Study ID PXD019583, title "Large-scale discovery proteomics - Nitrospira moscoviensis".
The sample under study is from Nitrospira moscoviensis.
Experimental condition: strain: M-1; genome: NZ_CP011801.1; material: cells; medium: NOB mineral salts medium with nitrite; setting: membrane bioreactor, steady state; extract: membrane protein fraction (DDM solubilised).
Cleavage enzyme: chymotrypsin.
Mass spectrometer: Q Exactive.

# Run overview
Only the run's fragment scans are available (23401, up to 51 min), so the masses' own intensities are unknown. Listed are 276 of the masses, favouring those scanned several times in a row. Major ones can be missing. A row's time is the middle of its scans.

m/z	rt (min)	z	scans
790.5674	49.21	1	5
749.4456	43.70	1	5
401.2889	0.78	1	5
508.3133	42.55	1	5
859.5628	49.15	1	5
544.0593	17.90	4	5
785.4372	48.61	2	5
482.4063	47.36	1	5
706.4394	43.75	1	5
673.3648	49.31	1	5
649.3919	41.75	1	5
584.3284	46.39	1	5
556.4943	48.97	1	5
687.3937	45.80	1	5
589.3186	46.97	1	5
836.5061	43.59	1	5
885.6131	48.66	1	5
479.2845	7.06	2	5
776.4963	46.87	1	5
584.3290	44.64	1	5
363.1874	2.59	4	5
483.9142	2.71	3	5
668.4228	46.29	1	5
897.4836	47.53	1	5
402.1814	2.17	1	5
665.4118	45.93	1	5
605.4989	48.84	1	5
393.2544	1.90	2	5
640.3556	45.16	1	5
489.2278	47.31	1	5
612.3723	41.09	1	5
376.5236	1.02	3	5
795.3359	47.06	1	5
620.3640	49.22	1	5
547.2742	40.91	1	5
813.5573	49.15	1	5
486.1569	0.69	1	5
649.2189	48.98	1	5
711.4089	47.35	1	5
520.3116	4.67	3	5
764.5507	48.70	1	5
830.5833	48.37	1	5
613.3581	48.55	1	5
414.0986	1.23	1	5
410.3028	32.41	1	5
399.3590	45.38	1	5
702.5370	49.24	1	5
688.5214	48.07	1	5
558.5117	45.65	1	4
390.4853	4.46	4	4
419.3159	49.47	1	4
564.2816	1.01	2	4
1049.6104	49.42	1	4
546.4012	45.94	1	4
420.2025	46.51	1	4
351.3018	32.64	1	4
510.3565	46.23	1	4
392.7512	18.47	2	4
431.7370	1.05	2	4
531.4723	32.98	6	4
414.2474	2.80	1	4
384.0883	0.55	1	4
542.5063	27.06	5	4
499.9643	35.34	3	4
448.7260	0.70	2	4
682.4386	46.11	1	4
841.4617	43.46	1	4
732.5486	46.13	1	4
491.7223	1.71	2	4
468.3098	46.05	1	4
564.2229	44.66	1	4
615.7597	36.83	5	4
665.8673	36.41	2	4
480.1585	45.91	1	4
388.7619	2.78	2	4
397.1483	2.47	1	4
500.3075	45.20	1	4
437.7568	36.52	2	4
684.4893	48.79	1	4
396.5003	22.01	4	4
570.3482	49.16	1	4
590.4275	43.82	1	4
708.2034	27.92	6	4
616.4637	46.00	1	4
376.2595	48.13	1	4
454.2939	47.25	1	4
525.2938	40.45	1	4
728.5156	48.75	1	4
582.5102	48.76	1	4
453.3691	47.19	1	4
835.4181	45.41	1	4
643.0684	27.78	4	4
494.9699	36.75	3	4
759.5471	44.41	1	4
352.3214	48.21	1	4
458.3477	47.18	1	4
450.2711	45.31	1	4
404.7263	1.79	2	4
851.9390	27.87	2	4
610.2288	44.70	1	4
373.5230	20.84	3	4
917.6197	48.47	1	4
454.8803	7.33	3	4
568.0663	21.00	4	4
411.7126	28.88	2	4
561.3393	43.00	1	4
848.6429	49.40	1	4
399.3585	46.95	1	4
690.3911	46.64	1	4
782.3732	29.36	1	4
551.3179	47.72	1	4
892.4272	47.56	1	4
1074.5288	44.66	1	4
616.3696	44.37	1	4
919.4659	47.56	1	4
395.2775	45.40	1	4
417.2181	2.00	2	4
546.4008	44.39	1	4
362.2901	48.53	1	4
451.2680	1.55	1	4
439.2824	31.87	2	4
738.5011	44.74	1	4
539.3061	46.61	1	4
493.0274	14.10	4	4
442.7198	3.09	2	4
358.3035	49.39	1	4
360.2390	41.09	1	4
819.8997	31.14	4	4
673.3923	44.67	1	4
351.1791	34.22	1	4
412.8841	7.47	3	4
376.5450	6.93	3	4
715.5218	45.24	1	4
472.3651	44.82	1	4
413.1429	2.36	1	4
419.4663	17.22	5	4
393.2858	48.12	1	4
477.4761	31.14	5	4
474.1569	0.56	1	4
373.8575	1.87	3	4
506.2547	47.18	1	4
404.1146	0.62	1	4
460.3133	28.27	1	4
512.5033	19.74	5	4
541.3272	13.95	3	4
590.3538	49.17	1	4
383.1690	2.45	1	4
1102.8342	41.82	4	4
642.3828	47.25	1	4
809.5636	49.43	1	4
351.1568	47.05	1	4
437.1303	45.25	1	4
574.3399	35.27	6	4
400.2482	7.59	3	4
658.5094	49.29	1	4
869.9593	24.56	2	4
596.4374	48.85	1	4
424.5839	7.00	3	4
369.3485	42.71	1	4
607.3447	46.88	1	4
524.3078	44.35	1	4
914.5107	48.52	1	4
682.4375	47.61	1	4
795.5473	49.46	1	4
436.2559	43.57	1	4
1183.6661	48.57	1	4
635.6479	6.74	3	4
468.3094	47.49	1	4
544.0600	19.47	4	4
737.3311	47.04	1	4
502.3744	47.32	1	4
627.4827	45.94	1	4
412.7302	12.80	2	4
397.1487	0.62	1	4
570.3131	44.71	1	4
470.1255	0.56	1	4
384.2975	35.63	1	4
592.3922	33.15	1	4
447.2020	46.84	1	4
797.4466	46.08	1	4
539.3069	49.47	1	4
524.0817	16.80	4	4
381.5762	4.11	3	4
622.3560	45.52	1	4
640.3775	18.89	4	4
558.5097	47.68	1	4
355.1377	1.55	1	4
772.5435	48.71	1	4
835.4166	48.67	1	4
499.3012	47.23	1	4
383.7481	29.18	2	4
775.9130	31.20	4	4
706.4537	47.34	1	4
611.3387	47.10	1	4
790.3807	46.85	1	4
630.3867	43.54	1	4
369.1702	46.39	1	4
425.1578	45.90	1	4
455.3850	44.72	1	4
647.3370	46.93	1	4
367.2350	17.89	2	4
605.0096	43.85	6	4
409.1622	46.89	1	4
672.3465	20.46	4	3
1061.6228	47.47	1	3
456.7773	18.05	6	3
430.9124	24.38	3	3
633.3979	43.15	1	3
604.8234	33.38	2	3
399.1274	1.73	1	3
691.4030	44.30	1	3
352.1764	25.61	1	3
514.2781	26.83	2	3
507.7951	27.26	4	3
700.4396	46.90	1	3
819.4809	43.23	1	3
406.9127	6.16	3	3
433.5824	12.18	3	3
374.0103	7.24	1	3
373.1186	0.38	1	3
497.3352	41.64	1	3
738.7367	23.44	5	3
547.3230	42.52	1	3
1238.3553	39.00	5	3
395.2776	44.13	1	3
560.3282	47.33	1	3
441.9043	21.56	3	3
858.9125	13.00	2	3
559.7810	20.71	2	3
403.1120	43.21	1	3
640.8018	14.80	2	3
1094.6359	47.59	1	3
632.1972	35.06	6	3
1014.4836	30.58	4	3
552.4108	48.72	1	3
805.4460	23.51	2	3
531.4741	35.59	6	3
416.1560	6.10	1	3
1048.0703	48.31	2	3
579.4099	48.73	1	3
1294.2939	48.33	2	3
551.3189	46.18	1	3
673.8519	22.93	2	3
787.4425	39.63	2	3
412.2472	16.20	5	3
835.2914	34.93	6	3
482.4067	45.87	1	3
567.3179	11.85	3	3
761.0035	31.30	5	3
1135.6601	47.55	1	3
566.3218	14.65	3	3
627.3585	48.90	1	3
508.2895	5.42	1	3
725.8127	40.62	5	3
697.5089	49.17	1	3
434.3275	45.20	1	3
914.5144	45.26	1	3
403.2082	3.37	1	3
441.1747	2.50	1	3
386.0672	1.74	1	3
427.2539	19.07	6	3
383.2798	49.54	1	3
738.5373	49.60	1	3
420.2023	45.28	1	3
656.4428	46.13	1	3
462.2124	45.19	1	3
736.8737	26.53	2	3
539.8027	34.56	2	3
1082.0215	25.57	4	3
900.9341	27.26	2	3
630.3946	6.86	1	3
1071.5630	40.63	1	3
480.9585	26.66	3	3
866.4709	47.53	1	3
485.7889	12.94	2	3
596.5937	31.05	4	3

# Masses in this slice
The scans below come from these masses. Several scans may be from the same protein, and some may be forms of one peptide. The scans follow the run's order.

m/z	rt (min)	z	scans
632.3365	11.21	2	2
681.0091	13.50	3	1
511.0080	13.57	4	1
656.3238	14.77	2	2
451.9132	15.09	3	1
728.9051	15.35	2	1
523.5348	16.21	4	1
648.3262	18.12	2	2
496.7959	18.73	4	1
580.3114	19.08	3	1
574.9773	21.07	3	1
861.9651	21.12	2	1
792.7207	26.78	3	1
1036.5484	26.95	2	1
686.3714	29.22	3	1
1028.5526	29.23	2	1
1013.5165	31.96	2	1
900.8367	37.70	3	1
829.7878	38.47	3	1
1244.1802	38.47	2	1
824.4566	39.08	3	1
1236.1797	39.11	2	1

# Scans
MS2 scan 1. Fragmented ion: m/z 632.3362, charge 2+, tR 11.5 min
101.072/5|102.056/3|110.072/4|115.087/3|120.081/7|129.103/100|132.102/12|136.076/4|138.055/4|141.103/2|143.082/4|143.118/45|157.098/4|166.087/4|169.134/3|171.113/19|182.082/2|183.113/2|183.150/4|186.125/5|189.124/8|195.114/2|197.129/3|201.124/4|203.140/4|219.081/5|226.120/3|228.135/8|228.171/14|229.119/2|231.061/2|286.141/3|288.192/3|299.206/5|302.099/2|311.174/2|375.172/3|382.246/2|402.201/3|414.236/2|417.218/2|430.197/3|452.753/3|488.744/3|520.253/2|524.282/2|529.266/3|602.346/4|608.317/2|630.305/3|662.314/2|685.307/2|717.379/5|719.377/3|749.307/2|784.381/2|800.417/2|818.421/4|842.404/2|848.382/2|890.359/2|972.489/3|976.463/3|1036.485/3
Ions assigned: 132.10: y1, 189.12: y2, 288.19: y3, 602.35: y6, 717.38: y7, 818.42: y8, 1036.49: y10, 228.17: b2, 299.21: b3, 662.31: b6, 976.46: b9, 488.74: b9++, 171.11: y2-H2O, 800.42: y8-H2O, 382.25: b4-CH4SO, 529.27: b10-H2O++, 102.06: E immonium
ID: VKAM(ox)TN(deam)GKEVGL
Certainty: near certain
Other candidates: none close
From: Putative Nitrite oxidoreductase, membrane subunit (NITMOv2_3624, A0A0K2GGE5)

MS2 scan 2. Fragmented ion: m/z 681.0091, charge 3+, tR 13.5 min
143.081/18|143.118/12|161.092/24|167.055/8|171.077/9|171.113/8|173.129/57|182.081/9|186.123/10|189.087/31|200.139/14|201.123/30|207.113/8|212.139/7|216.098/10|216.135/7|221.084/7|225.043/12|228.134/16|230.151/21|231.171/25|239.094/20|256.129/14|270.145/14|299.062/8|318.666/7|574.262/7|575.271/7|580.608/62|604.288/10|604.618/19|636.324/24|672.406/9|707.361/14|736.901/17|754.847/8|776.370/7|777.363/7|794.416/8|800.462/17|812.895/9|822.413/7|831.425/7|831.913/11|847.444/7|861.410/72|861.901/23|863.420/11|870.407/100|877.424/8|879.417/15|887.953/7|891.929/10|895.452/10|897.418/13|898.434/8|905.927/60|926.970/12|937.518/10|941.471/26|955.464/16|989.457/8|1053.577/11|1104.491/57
Ions assigned: 231.17: y2, 672.41: y6, 800.46: y7, 937.52: y8, 877.42: y15++, 926.97: y16++, 189.09: b2, 861.41: b8, 989.46: b9, 1104.49: b10, 812.90: b14++, 870.41: b15++, 905.93: b16++, 955.46: b17++, 171.08: b2-H2O, 270.15: b3-H2O, 754.85: b13-NH3++, 861.90: b15-NH3++, 897.42: b16-NH3++, 161.09: a2, 143.12: int(AV-CO), 171.11: int(AV), 173.13: int(TV-CO), 201.12: int(TV), 216.10: int(SQ)
ID: STVSRSQDQDHQRVDAVL
Certainty: near certain
Other candidates: none close
From: Putative Tol-Pal system protein YbgF (NITMOv2_3693, A0A0K2GGJ8)

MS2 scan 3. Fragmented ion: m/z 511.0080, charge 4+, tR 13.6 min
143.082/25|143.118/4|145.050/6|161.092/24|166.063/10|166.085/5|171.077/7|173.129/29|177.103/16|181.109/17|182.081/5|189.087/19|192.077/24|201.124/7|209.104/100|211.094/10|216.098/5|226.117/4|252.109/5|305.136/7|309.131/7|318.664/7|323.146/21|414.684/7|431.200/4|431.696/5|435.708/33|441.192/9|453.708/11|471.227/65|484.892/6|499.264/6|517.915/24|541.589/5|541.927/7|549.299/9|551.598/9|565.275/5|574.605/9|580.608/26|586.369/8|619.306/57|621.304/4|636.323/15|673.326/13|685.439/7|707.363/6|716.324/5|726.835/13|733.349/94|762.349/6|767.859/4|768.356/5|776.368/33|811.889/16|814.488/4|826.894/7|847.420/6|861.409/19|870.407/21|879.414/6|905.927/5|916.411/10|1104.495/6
The same neutral mass as scan 2, at another charge and at about the same time. Shared peaks include scan 2's b2, b8, b10, b15++ and b16++.
Ions assigned: 189.09: b2, 861.41: b8, 1104.50: b10, 870.41: b15++, 580.61: b15+++, 905.93: b16++, 171.08: b2-H2O, 161.09: a2
ID: STVSRSQDQDHQRVDAVL
Certainty: very likely
Other candidates: none close
From: Putative Tol-Pal system protein YbgF (NITMOv2_3693, A0A0K2GGJ8)

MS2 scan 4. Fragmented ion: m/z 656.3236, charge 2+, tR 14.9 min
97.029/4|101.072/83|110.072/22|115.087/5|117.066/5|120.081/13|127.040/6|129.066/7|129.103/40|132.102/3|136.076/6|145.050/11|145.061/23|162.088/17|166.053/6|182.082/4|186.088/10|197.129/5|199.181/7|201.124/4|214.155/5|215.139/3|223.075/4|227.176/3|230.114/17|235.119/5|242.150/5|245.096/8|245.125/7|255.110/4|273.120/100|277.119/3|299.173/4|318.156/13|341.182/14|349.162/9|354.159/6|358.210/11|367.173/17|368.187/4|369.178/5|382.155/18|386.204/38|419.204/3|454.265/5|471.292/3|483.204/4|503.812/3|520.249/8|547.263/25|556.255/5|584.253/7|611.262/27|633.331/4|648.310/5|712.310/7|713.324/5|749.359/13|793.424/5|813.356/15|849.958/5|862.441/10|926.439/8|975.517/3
Ions assigned: 230.11: y2, 367.17: y3, 611.26: y5, 712.31: y6, 813.36: y7, 926.44: y8, 145.06: b2, 273.12: b3, 386.20: b4, 349.16: y3-H2O, 547.26: y5-CH4SO, 648.31: y6-CH4SO, 749.36: y7-CH4SO, 862.44: y8-CH4SO, 255.11: b3-H2O, 369.18: b4-NH3, 117.07: a2, 245.13: a3, 358.21: a4, 299.17: int(GQL), 382.16: int(PM(ox)H), 483.20: int(TPM(ox)H), 101.07: Q immonium, 110.07: H immonium
ID: SGQLITTPM(ox)HPN
Certainty: near certain
Other candidates: none close
From: Putative Nitrite oxidoreductase, membrane subunit (NITMOv2_3624, A0A0K2GGE5)

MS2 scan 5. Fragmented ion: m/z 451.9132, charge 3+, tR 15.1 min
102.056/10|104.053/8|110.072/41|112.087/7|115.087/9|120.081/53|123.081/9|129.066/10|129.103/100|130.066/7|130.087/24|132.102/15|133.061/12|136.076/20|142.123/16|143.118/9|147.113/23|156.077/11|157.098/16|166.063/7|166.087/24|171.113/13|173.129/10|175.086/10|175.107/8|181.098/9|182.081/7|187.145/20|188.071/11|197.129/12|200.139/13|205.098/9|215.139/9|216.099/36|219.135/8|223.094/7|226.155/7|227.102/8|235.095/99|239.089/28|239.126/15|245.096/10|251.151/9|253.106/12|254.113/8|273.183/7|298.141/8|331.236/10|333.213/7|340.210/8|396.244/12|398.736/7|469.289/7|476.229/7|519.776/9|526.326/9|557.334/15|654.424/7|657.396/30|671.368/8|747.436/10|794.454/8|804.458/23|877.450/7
Ions assigned: 147.11: y1, 333.21: y3, 657.40: y6, 794.45: y7, 519.78: y9++, 215.14: b2, 129.10: y1-H2O, 130.09: y1-NH3, 197.13: b2-H2O, 187.15: a2, 104.05: M immonium, 110.07: H immonium
ID: ITTPM(ox)HPNISVK
Certainty: near certain
Other candidates: none close
From: Putative Nitrite oxidoreductase, membrane subunit (NITMOv2_3624, A0A0K2GGE5)

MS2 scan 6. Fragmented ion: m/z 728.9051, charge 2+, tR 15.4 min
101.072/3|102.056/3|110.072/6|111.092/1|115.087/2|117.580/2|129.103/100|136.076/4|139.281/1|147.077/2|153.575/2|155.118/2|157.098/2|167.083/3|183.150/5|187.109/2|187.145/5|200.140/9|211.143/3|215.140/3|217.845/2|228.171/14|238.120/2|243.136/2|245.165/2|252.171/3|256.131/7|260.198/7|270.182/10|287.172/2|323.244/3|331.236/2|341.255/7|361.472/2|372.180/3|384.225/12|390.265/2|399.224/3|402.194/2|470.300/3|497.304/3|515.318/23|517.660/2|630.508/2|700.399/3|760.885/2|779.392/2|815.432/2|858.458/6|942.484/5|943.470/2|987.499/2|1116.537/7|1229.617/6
Ions assigned: 260.20: y2, 331.24: y3, 515.32: y5, 700.40: y7, 858.46: y9, 987.50: y10, 1116.54: y11, 1229.62: y12, 228.17: b2, 341.26: b3, 470.30: b4, 942.48: b9, 497.30: y5-H2O, 211.14: b2-NH3, 323.24: b3-H2O, 238.12: int(PSA-H2O), 256.13: int(PSA), 287.17: int(SAK), 384.23: int(PSAK), 101.07: Q immonium, 102.06: E immonium
ID: VKLEESAGQPSAKL
Certainty: near certain
Other candidates: none close
From: Putative Tol-Pal system protein YbgF (NITMOv2_3693, A0A0K2GGJ8)

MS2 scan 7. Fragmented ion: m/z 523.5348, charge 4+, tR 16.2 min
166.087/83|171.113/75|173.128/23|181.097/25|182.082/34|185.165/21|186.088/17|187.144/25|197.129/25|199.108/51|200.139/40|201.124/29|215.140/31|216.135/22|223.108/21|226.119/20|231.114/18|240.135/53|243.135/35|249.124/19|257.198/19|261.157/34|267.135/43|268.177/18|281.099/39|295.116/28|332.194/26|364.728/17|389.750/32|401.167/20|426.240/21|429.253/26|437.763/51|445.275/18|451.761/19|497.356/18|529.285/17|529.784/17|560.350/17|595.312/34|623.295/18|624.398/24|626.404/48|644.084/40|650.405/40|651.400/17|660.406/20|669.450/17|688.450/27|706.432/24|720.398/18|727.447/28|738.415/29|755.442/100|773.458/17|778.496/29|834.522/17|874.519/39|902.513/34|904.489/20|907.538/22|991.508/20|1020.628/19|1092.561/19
Ions assigned: 261.16: y2, 332.19: y3, 445.28: y4, 660.41: y6, 904.49: y8, 991.51: y9, 1092.56: y10, 595.31: y11++, 497.36: b4, 626.40: b5, 755.44: b6, 902.51: b7, 451.76: b7++, 268.18: b2-NH3, 738.42: b6-NH3, 727.45: a6, 874.52: a7, 401.17: int(PTSD)
ID: KRVLEEFPTSDESKLAKN
Certainty: near certain
Other candidates: none close
From: Putative Tol-Pal system protein YbgF (NITMOv2_3693, A0A0K2GGJ8)

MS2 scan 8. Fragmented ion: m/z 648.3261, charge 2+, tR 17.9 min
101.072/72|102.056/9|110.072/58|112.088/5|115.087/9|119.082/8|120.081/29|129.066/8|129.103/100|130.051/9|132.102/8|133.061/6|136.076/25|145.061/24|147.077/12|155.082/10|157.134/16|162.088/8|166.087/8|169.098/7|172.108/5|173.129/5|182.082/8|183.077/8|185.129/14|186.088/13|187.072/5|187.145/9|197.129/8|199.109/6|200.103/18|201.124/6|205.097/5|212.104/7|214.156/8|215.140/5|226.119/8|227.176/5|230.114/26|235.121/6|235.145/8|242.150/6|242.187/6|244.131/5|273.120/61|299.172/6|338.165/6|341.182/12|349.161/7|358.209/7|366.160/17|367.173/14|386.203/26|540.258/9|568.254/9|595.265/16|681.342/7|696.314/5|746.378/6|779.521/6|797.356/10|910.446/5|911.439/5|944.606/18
Compared with scan 4, the neutral mass is about 16.00 Da lighter. The peaks in common include that scan's b2, b3, b4, y2 and y3. Shifted by that mass: scan 4's y5 to 595.27, y6 to 696.31, y7 to 797.36, y8 to 910.45.
Ions assigned: 133.06: y1, 230.11: y2, 367.17: y3, 595.27: y5, 696.31: y6, 797.36: y7, 910.45: y8, 145.06: b2, 273.12: b3, 386.20: b4, 212.10: y2-H2O, 349.16: y3-H2O, 358.21: a4, 299.17: int(GQL), 366.16: int(PMH), 101.07: Q immonium, 110.07: H immonium
ID: SGQLITTPMHPN
Certainty: near certain
Other candidates: none close
From: Putative Nitrite oxidoreductase, membrane subunit (NITMOv2_3624, A0A0K2GGE5)

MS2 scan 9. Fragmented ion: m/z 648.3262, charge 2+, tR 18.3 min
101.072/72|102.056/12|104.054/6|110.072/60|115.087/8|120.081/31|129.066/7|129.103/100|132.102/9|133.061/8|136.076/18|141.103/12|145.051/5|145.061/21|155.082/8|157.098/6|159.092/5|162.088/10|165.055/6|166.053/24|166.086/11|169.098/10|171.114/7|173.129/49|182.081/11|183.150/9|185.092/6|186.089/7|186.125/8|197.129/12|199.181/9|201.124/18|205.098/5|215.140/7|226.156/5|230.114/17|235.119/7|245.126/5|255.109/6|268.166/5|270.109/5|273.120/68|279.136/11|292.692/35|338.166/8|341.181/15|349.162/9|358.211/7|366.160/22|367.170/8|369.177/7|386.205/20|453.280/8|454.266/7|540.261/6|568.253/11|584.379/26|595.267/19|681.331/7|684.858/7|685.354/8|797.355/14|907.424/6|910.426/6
Same precursor as scan 8 and at about the same time. Shared peaks include that scan's b2, b3, b4, y1, y2, y3, y5 and y7.
Ions assigned: 133.06: y1, 230.11: y2, 367.17: y3, 595.27: y5, 797.36: y7, 145.06: b2, 273.12: b3, 386.21: b4, 349.16: y3-H2O, 255.11: b3-H2O, 369.18: b4-NH3, 245.13: a3, 358.21: a4, 366.16: int(PMH), 101.07: Q immonium, 104.05: M immonium, 110.07: H immonium
ID: SGQLITTPMHPN
Certainty: near certain
Other candidates: none close
From: Putative Nitrite oxidoreductase, membrane subunit (NITMOv2_3624, A0A0K2GGE5)

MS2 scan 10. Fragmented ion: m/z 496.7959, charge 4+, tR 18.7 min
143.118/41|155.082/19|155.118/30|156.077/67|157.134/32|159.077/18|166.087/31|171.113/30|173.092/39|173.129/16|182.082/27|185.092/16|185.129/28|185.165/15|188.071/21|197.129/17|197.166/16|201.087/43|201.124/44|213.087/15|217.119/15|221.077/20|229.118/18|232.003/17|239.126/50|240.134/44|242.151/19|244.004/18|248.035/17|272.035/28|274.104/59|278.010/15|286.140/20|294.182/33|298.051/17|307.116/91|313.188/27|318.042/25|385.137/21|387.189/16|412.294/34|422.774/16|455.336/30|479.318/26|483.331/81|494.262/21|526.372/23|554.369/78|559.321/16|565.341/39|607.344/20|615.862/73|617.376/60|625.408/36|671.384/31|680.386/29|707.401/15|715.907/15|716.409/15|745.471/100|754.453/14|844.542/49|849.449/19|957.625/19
Ions assigned: 617.38: y5, 745.47: y6, 844.54: y7, 422.77: y7++, 957.63: y8, 479.32: y8++, 565.34: y10++, 615.86: y11++, 680.39: y12++, 715.91: y13++, 412.29: b4, 483.33: b5, 554.37: b6, 625.41: b7, 754.45: b8, 229.12: y2-NH3, 671.38: y12-H2O++, 455.34: a5, 526.37: a6, 242.15: int(GLA), 274.10: int(TGD), 286.14: int(GDL), 313.19: int(GLAA), 387.19: int(TGDL), 716.41: y13++ isotope
ID: KLGLAAAETGDLVKSRKNL
Certainty: near certain
Other candidates: none close
From: Putative Tol-Pal system protein YbgF (NITMOv2_3693, A0A0K2GGJ8)

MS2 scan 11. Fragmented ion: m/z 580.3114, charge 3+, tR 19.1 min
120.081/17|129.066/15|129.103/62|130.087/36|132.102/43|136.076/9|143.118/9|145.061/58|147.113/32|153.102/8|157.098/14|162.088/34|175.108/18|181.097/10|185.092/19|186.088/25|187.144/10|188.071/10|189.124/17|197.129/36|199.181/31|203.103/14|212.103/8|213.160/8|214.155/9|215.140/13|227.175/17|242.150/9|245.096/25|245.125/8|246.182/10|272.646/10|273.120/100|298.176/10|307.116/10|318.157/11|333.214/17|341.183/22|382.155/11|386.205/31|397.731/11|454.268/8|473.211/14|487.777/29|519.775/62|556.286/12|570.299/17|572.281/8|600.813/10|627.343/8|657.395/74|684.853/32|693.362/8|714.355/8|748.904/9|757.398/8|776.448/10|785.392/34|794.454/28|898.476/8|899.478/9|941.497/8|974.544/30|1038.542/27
Against scan 5, this peptide measures about 385.19 Da heavier. Shared peaks include scan 5's y1, y3, y6, y7 and y9++.
Ions assigned: 147.11: y1, 246.18: y2, 333.21: y3, 657.40: y6, 794.45: y7, 397.73: y7++, 941.50: y8, 1038.54: y9, 519.78: y9++, 570.30: y10++, 145.06: b2, 273.12: b3, 386.21: b4, 129.10: y1-H2O, 130.09: y1-NH3, 215.14: y4-NH3++, 776.45: y7-H2O, 974.54: y9-CH4SO, 487.78: y9-CH4SO++, 245.13: a3, 175.11: int(TT-CO), 185.09: int(TT-H2O), 186.09: int(GQ), 199.18: int(LI-CO), 203.10: int(TT), 212.10: int(PN), 214.16: int(QL-CO), 227.18: int(LI), 242.15: int(QL), 245.10: int(PM(ox)), 382.16: int(PM(ox)H)
ID: SGQLITTPM(ox)HPNISVK
Certainty: near certain
Other candidates: none close
From: Putative Nitrite oxidoreductase, membrane subunit (NITMOv2_3624, A0A0K2GGE5)

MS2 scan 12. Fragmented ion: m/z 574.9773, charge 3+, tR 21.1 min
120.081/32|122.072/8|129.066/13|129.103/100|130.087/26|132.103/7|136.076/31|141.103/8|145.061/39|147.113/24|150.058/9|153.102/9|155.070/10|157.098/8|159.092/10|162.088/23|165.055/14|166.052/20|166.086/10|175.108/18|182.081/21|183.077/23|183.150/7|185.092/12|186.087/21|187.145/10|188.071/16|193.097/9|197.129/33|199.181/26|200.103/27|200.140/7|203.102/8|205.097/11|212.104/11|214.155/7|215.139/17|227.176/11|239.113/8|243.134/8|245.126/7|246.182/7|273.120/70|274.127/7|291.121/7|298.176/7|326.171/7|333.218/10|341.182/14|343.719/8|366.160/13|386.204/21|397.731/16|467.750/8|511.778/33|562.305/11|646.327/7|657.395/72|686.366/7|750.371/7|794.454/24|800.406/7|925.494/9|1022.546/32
Against scan 11, the neutral mass is about 16.00 Da lighter. Shared peaks include that scan's b3, b4, y1, y2, y3, y6, y7 and y7++. Shifted by that mass, divided by the ion's charge: that scan's y8 to 925.49, y9 to 1022.55, y9++ to 511.78, y10++ to 562.31.
Ions assigned: 147.11: y1, 246.18: y2, 333.22: y3, 657.40: y6, 794.45: y7, 397.73: y7++, 925.49: y8, 1022.55: y9, 511.78: y9++, 562.31: y10++, 145.06: b2, 273.12: b3, 386.20: b4, 129.10: y1-H2O, 130.09: y1-NH3, 215.14: y4-NH3++, 245.13: a3, 366.16: int(PMH)
ID: SGQLITTPMHPNISVK
Certainty: near certain
Other candidates: none close
From: Putative Nitrite oxidoreductase, membrane subunit (NITMOv2_3624, A0A0K2GGE5)

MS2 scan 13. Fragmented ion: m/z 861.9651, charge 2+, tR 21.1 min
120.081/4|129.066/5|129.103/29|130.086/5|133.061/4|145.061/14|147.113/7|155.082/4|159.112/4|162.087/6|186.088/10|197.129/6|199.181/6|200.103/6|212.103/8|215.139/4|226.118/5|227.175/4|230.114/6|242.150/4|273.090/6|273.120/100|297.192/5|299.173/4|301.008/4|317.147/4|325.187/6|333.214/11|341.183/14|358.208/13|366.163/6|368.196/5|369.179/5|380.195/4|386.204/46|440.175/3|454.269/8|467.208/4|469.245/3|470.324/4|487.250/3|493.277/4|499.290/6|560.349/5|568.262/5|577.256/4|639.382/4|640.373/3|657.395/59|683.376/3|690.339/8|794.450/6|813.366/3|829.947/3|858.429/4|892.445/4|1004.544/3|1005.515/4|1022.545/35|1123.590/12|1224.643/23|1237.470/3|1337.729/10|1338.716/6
The same neutral mass as scan 12, at another charge and at about the same time. Recurring here: that scan's b2, b3, b4, y1, y3, y6, y7 and y9.
Ions assigned: 147.11: y1, 333.21: y3, 560.35: y5, 657.40: y6, 794.45: y7, 1022.55: y9, 1123.59: y10, 1224.64: y11, 1337.73: y12, 145.06: b2, 273.12: b3, 386.20: b4, 499.29: b5, 129.10: y1-H2O, 130.09: y1-NH3, 639.38: y6-H2O, 640.37: y6-NH3, 1004.54: y9-H2O, 1005.52: y9-NH3, 368.20: b4-H2O, 369.18: b4-NH3, 683.38: b7-H2O, 358.21: a4, 186.09: int(GQ), 197.13: int(IT-H2O), 199.18: int(LI-CO), 212.10: int(PN), 215.14: int(IT), 227.18: int(LI), 242.15: int(QL), 299.17: int(GQL), 325.19: int(PNI), 467.21: int(TPMH), 577.26: int(PMHPN), 690.34: int(PMHPNI)
ID: SGQLITTPMHPNISVK
Certainty: near certain
Other candidates: none close
From: Putative Nitrite oxidoreductase, membrane subunit (NITMOv2_3624, A0A0K2GGE5)

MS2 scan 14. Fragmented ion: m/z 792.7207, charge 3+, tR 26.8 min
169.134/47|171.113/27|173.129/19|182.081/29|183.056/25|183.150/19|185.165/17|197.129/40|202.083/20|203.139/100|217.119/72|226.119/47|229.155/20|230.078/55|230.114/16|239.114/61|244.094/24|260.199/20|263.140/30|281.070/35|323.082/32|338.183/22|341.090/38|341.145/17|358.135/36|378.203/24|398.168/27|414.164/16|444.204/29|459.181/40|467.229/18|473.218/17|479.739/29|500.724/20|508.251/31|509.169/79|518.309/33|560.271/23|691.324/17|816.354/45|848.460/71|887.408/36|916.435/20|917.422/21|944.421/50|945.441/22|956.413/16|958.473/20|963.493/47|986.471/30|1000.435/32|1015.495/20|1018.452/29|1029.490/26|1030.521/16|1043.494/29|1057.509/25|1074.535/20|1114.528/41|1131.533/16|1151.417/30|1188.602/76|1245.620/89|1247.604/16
Ions assigned: 203.14: y2, 848.46: y7, 963.49: y8, 1188.60: y10, 1245.62: y11, 230.08: b2, 358.14: b3, 459.18: b4, 816.35: b7, 1018.45: b9, 1131.53: b10, 916.44: b16++, 1074.54: y9-NH3, 1000.44: b9-H2O, 500.72: b9-H2O++, 1114.53: b20-NH3++, 202.08: a2, 341.15: int(PQD), 398.17: int(GPQD)
ID: NDQTKNDTTIGPQDFRDQVAI
Certainty: near certain
Other candidates: none close
From: Putative Nitrite oxidoreductase, membrane subunit (NITMOv2_3624, A0A0K2GGE5)

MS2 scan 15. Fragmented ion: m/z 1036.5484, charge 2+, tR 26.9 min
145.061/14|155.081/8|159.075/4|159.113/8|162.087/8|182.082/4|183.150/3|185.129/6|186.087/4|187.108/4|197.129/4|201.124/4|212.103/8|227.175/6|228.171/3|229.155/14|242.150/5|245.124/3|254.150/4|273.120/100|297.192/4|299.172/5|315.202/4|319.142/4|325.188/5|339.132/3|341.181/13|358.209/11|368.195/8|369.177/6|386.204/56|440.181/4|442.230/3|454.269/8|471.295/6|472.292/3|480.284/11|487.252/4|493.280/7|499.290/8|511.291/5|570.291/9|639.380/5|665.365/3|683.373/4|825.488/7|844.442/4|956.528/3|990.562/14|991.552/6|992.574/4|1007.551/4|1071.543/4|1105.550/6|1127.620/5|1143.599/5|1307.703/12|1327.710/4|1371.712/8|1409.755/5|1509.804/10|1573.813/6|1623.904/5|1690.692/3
Against scan 11, the neutral mass is about 333.17 Da heavier. Recurring here: that scan's b2, b3 and b4. Shifted by that mass: that scan's y1 to 480.28 (y4 here), y6 to 990.56 (y9 here), y7 to 1127.62 (y10 here), y9 to 1371.71 (y12 here).
Ions assigned: 480.28: y4, 990.56: y9, 1127.62: y10, 1371.71: y12, 1573.81: y14, 145.06: b2, 273.12: b3, 386.20: b4, 499.29: b5, 1509.80: y14-CH4SO, 368.20: b4-H2O, 369.18: b4-NH3, 683.37: b7-H2O, 245.12: a3, 358.21: a4, 471.30: a5, 159.11: int(SV-CO), 186.09: int(GQ), 187.11: int(SV), 201.12: int(IS), 212.10: int(PN), 227.18: int(LI), 228.17: int(VK), 242.15: int(QL), 297.19: int(SVK-H2O), 299.17: int(GQL), 315.20: int(SVK), 325.19: int(PNI), 511.29: int(PNISV), 639.38: int(PNISVK)
ID: SGQLITTPM(ox)HPNISVKSVF
Certainty: very likely
Other candidates: none close
From: Putative Nitrite oxidoreductase, membrane subunit (NITMOv2_3624, A0A0K2GGE5)

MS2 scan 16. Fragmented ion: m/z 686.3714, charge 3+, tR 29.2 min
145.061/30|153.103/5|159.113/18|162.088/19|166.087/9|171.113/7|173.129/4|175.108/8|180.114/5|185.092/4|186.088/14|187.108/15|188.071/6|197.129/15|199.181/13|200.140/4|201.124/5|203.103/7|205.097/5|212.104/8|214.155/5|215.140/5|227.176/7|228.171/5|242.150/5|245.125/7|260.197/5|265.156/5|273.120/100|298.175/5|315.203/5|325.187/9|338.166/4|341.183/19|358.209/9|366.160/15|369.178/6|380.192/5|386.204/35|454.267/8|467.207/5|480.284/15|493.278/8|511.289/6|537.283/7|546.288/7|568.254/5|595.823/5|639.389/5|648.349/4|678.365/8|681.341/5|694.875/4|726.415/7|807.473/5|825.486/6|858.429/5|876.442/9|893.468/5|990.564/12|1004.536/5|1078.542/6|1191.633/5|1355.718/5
Ions assigned: 166.09: y1, 265.16: y2, 480.28: y4, 990.56: y9, 1355.72: y12, 678.37: y12++, 145.06: b2, 273.12: b3, 386.20: b4, 369.18: b4-NH3, 245.13: a3, 358.21: a4, 315.20: int(SVK), 325.19: int(PNI), 366.16: int(PMH), 467.21: int(TPMH), 511.29: int(PNISV)
ID: SGQLITTPMHPNISVKSVF picked at isotope +1
Certainty: very likely
Other candidates: none close
From: Putative Nitrite oxidoreductase, membrane subunit (NITMOv2_3624, A0A0K2GGE5)

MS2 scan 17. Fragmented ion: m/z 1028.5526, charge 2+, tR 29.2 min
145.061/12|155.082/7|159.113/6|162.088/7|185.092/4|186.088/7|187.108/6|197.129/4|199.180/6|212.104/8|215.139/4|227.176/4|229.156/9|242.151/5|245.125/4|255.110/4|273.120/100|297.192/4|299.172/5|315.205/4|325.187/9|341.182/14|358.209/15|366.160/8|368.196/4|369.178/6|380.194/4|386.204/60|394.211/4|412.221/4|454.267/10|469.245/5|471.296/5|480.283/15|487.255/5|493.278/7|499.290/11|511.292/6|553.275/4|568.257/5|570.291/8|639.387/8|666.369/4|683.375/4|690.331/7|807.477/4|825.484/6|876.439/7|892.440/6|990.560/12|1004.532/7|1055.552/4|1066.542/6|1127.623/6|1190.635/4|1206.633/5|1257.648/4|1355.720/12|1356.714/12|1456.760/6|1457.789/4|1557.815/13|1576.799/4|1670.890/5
Against scan 15, this peptide measures about 15.99 Da lighter. Shared peaks include scan 15's b2, b3, b4, b5, y4, y9 and y10. Shifted by that mass: scan 15's y12 to 1355.72, y14 to 1557.82.
Ions assigned: 480.28: y4, 990.56: y9, 1127.62: y10, 1355.72: y12, 1456.76: y13, 1557.82: y14, 1670.89: y15, 145.06: b2, 273.12: b3, 386.20: b4, 499.29: b5, 1066.54: b10, 1576.80: b15, 255.11: b3-H2O, 368.20: b4-H2O, 369.18: b4-NH3, 683.38: b7-H2O, 245.13: a3, 358.21: a4, 471.30: a5, 159.11: int(SV-CO), 186.09: int(GQ), 187.11: int(SV), 197.13: int(IT-H2O), 199.18: int(LI-CO), 212.10: int(PN), 215.14: int(IT), 227.18: int(LI), 242.15: int(QL), 297.19: int(SVK-H2O), 299.17: int(GQL), 315.21: int(SVK), 325.19: int(PNI), 366.16: int(PMH), 412.22: int(PNIS), 511.29: int(PNISV), 639.39: int(PNISVK), 1356.71: y12 isotope
ID: SGQLITTPMHPNISVKSVF
Certainty: near certain
Other candidates: none close
From: Putative Nitrite oxidoreductase, membrane subunit (NITMOv2_3624, A0A0K2GGE5)

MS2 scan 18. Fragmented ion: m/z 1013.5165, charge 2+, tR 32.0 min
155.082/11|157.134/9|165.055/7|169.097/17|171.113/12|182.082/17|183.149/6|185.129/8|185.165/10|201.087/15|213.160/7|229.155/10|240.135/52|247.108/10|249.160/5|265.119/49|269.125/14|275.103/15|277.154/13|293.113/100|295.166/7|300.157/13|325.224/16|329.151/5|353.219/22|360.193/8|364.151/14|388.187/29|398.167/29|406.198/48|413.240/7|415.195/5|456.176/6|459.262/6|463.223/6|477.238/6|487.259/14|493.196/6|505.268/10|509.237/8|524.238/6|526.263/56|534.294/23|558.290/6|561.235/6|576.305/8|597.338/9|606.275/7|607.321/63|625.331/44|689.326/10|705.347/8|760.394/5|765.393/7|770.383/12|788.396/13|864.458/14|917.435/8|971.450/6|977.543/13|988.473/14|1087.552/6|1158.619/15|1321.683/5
Ions assigned: 182.08: y1, 295.17: y2, 534.29: y5, 1158.62: y11, 1321.68: y12, 293.11: b2, 406.20: b3, 505.27: b4, 576.31: b5, 705.35: b6, 277.15: y2-H2O, 275.10: b2-H2O, 388.19: b3-H2O, 487.26: b4-H2O, 558.29: b5-H2O, 265.12: a2, 240.14: int(PAA), 269.13: int(PGN), 300.16: int(VAE), 325.22: int(KVP), 353.22: int(PAAL), 364.15: int(AEY), 398.17: int(PGNE), 413.24: int(LVAE), 463.22: int(VAEY), 526.26: int(PGNEK), 625.33: int(PGNEKV)
ID: EYLVAEYPGNEKVPAALY
Certainty: near certain
Other candidates: none close
From: Putative Tol-Pal system protein YbgF (NITMOv2_3693, A0A0K2GGJ8)

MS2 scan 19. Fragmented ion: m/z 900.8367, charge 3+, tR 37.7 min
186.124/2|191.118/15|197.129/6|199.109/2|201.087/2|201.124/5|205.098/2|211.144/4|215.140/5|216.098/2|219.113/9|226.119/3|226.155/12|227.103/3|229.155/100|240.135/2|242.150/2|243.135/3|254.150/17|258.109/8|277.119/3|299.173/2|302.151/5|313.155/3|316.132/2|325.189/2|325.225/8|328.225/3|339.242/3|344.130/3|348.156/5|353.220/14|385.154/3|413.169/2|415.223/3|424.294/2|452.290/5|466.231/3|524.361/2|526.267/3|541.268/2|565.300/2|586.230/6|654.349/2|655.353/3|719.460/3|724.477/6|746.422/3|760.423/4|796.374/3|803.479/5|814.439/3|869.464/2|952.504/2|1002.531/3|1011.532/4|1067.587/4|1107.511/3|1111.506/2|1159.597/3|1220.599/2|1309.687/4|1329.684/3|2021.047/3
Ions assigned: 229.16: y2, 328.23: y3, 724.48: b7, 1067.59: b10, 1309.69: b13, 655.35: b13++, 760.42: b15++, 2021.05: b19, 211.14: y2-H2O, 952.50: b18-H2O++, 1002.53: b19-NH3++, 254.15: int(VPG), 325.19: int(NPI), 344.13: int(PMD), 353.22: int(VPGV), 452.29: int(PGVVV), 526.27: int(PIWE), 586.23: int(PMDGAN)
ID: KTVKGPIPMDGANPIWESVPGVVVPL
Certainty: very likely
Other candidates: none close
From: Putative Nitrite oxidoreductase, membrane subunit (NITMOv2_3624, A0A0K2GGE5)

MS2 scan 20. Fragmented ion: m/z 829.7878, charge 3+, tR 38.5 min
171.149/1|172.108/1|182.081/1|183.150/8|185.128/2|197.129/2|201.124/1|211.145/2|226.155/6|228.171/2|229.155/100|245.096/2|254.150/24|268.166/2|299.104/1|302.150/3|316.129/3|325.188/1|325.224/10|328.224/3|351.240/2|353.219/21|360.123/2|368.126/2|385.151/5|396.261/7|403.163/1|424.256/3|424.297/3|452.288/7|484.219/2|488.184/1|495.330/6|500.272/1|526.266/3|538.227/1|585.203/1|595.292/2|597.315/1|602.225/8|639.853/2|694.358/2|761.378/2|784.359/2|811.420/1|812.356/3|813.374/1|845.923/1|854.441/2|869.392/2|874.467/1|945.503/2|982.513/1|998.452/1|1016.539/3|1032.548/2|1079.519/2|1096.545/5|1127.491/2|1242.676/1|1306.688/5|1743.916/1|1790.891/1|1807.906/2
Compared with scan 19, the neutral mass is about 213.15 Da lighter. Shared peaks include scan 19's y2 and y3. Moved by the same mass: scan 19's b10 to 854.44 (b8 here), b13 to 1096.55 (b11 here), b19 to 1807.91 (b17 here).
Ions assigned: 229.16: y2, 328.22: y3, 228.17: b2, 495.33: b5, 854.44: b8, 982.51: b10, 1096.55: b11, 597.32: b12++, 1306.69: b13, 811.42: b15++, 1807.91: b17, 211.15: b2-NH3, 268.17: b3-NH3, 1032.55: b11-CH4SO, 1079.52: b11-NH3, 845.92: b16-H2O++, 1743.92: b17-CH4SO, 1790.89: b17-NH3, 197.13: int(VP), 245.10: int(PM(ox)), 254.15: int(VPG), 316.13: int(WE), 325.19: int(NPI), 353.22: int(VPGV), 360.12: int(PM(ox)D), 385.15: int(WES-H2O), 396.26: int(KGPI), 403.16: int(WES), 452.29: int(PGVVV), 488.18: int(PM(ox)DGA), 526.27: int(PIWE), 602.23: int(PM(ox)DGAN)
ID: VKGPIPM(ox)DGANPIWESVPGVVVPL
Certainty: very likely
Other candidates: none close
From: Putative Nitrite oxidoreductase, membrane subunit (NITMOv2_3624, A0A0K2GGE5)

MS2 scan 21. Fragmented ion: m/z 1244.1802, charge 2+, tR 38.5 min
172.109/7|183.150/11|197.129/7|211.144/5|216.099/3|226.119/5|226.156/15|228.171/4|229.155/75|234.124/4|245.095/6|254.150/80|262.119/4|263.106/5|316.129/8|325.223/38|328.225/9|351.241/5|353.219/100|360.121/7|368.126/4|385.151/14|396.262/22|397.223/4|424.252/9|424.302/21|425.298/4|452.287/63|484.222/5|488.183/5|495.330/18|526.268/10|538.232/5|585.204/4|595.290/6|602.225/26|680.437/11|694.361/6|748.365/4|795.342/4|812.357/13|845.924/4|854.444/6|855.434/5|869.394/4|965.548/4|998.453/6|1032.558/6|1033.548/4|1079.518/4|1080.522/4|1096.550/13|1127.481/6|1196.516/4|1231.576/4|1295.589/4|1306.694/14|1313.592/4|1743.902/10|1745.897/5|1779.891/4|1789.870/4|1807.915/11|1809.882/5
Same neutral mass as scan 20, at another charge and at about the same time. Recurring here: scan 20's b2, b5, b8, b11, b13, b17, y2 and y3.
Ions assigned: 229.16: y2, 328.23: y3, 680.44: y7, 228.17: b2, 495.33: b5, 854.44: b8, 1096.55: b11, 1306.69: b13, 1807.92: b17, 211.14: b2-NH3, 1032.56: b11-CH4SO, 1079.52: b11-NH3, 845.92: b16-H2O++, 1743.90: b17-CH4SO, 254.15: int(VPG), 353.22: int(VPGV), 360.12: int(PM(ox)D), 396.26: int(KGPI), 397.22: int(PIW), 452.29: int(PGVVV), 488.18: int(PM(ox)DGA), 526.27: int(PIWE), 602.23: int(PM(ox)DGAN), 1080.52: b11-NH3 isotope
ID: VKGPIPM(ox)DGANPIWESVPGVVVPL
Certainty: very likely
Other candidates: none close
From: Putative Nitrite oxidoreductase, membrane subunit (NITMOv2_3624, A0A0K2GGE5)

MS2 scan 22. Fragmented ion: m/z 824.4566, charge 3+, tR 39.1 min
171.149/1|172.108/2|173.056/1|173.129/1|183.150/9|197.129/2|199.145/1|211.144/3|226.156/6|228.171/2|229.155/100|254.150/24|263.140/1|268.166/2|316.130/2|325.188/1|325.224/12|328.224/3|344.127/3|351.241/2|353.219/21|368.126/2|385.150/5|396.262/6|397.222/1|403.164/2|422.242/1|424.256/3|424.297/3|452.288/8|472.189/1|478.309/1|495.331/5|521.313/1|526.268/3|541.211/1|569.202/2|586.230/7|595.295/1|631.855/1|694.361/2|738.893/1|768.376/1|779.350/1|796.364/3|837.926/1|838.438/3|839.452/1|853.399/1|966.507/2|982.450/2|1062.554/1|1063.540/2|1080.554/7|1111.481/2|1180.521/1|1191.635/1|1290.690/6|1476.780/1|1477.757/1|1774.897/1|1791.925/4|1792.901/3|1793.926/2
Relative to scan 20, this peptide measures about 15.99 Da lighter. Shared peaks include that scan's b2, b5, y2 and y3. Moved by the same mass: scan 20's b8 to 838.44, b10 to 966.51, b11 to 1080.55, b13 to 1290.69, b17 to 1791.93.
Ions assigned: 229.16: y2, 328.22: y3, 228.17: b2, 495.33: b5, 838.44: b8, 966.51: b10, 1080.55: b11, 1290.69: b13, 1476.78: b14, 738.89: b14++, 1791.93: b17, 211.14: b2-NH3, 268.17: b3-NH3, 478.31: b5-NH3, 1062.55: b11-H2O, 1063.54: b11-NH3, 837.93: b16-H2O++, 1774.90: b17-NH3, 171.15: int(VV-CO), 173.06: int(DG), 197.13: int(VP), 199.15: int(VV), 254.15: int(VPG), 316.13: int(WE), 325.19: int(NPI), 344.13: int(PMD), 353.22: int(VPGV), 385.15: int(WES-H2O), 396.26: int(KGPI), 397.22: int(PIW), 403.16: int(WES), 452.29: int(PGVVV), 472.19: int(PMDGA), 526.27: int(PIWE), 586.23: int(PMDGAN)
ID: VKGPIPMDGANPIWESVPGVVVPL
Certainty: very likely
Other candidates: none close
From: Putative Nitrite oxidoreductase, membrane subunit (NITMOv2_3624, A0A0K2GGE5)

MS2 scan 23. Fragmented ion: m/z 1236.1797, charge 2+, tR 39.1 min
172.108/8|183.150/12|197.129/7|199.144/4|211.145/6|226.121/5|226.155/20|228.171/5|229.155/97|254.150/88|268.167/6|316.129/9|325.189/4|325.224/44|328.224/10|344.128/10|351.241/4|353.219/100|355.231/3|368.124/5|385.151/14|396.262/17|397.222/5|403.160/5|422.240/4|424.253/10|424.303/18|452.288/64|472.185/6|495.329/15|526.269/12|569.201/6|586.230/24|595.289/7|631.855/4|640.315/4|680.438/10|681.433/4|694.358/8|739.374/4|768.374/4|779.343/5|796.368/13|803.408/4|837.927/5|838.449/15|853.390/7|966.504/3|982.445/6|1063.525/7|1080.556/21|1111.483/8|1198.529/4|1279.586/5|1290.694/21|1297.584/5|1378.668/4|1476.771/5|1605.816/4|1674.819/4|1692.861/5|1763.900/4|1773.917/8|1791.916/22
The same neutral mass as scan 22, at another charge and at about the same time. The peaks in common include scan 22's b8, b10, b11, b13, b14, b17, y2 and y3.
Ions assigned: 229.16: y2, 328.22: y3, 680.44: y7, 228.17: b2, 495.33: b5, 838.45: b8, 966.50: b10, 1080.56: b11, 1290.69: b13, 1476.77: b14, 1605.82: b15, 803.41: b15++, 1692.86: b16, 1791.92: b17, 211.15: b2-NH3, 268.17: b3-NH3, 1063.53: b11-NH3, 1674.82: b16-H2O, 837.93: b16-H2O++, 1773.92: b17-H2O, 254.15: int(VPG), 325.19: int(NPI), 344.13: int(PMD), 353.22: int(VPGV), 385.15: int(WES-H2O), 396.26: int(KGPI), 397.22: int(PIW), 403.16: int(WES), 452.29: int(PGVVV), 472.19: int(PMDGA), 526.27: int(PIWE), 586.23: int(PMDGAN)
ID: VKGPIPMDGANPIWESVPGVVVPL
Certainty: near certain
Other candidates: none close
From: Putative Nitrite oxidoreductase, membrane subunit (NITMOv2_3624, A0A0K2GGE5)

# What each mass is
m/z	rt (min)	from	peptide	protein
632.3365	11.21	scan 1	VKAM(ox)TN(deam)GKEVGL	Putative Nitrite oxidoreductase, membrane subunit (A0A0K2GGE5)
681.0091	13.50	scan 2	STVSRSQDQDHQRVDAVL	Putative Tol-Pal system protein YbgF (A0A0K2GGJ8)
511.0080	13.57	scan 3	STVSRSQDQDHQRVDAVL	Putative Tol-Pal system protein YbgF (A0A0K2GGJ8)
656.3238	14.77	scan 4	SGQLITTPM(ox)HPN	Putative Nitrite oxidoreductase, membrane subunit (A0A0K2GGE5)
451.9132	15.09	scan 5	ITTPM(ox)HPNISVK	Putative Nitrite oxidoreductase, membrane subunit (A0A0K2GGE5)
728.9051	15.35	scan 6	VKLEESAGQPSAKL	Putative Tol-Pal system protein YbgF (A0A0K2GGJ8)
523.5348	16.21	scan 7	KRVLEEFPTSDESKLAKN	Putative Tol-Pal system protein YbgF (A0A0K2GGJ8)
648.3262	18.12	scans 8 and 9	SGQLITTPMHPN	Putative Nitrite oxidoreductase, membrane subunit (A0A0K2GGE5)
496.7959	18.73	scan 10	KLGLAAAETGDLVKSRKNL	Putative Tol-Pal system protein YbgF (A0A0K2GGJ8)
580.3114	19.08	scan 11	SGQLITTPM(ox)HPNISVK	Putative Nitrite oxidoreductase, membrane subunit (A0A0K2GGE5)
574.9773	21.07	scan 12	SGQLITTPMHPNISVK	Putative Nitrite oxidoreductase, membrane subunit (A0A0K2GGE5)
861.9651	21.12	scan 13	SGQLITTPMHPNISVK	Putative Nitrite oxidoreductase, membrane subunit (A0A0K2GGE5)
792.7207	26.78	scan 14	NDQTKNDTTIGPQDFRDQVAI	Putative Nitrite oxidoreductase, membrane subunit (A0A0K2GGE5)
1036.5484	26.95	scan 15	SGQLITTPM(ox)HPNISVKSVF	Putative Nitrite oxidoreductase, membrane subunit (A0A0K2GGE5)
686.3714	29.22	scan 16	SGQLITTPMHPNISVKSVF picked at isotope +1	Putative Nitrite oxidoreductase, membrane subunit (A0A0K2GGE5)
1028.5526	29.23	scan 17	SGQLITTPMHPNISVKSVF	Putative Nitrite oxidoreductase, membrane subunit (A0A0K2GGE5)
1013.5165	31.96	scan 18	EYLVAEYPGNEKVPAALY	Putative Tol-Pal system protein YbgF (A0A0K2GGJ8)
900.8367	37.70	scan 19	KTVKGPIPMDGANPIWESVPGVVVPL	Putative Nitrite oxidoreductase, membrane subunit (A0A0K2GGE5)
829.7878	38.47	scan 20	VKGPIPM(ox)DGANPIWESVPGVVVPL	Putative Nitrite oxidoreductase, membrane subunit (A0A0K2GGE5)
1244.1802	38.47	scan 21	VKGPIPM(ox)DGANPIWESVPGVVVPL	Putative Nitrite oxidoreductase, membrane subunit (A0A0K2GGE5)
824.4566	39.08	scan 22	VKGPIPMDGANPIWESVPGVVVPL	Putative Nitrite oxidoreductase, membrane subunit (A0A0K2GGE5)
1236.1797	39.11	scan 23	VKGPIPMDGANPIWESVPGVVVPL	Putative Nitrite oxidoreductase, membrane subunit (A0A0K2GGE5)

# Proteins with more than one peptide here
- Scans 1, 4, 5, 8, 9, 11, 12, 13, 14, 15, 16, 17, 19, 20, 21, 22 and 23: 8 peptides of Putative Nitrite oxidoreductase, membrane subunit (NITMOv2_3624, A0A0K2GGE5). These scans cover residues 44-100 and 105-125 of its 316 residues.
- Scans 2, 3, 6, 7, 10 and 18: 5 peptides of Putative Tol-Pal system protein YbgF (NITMOv2_3693, A0A0K2GGJ8). These scans cover residues 41-58, 92-105 and 199-253 of its 259 residues.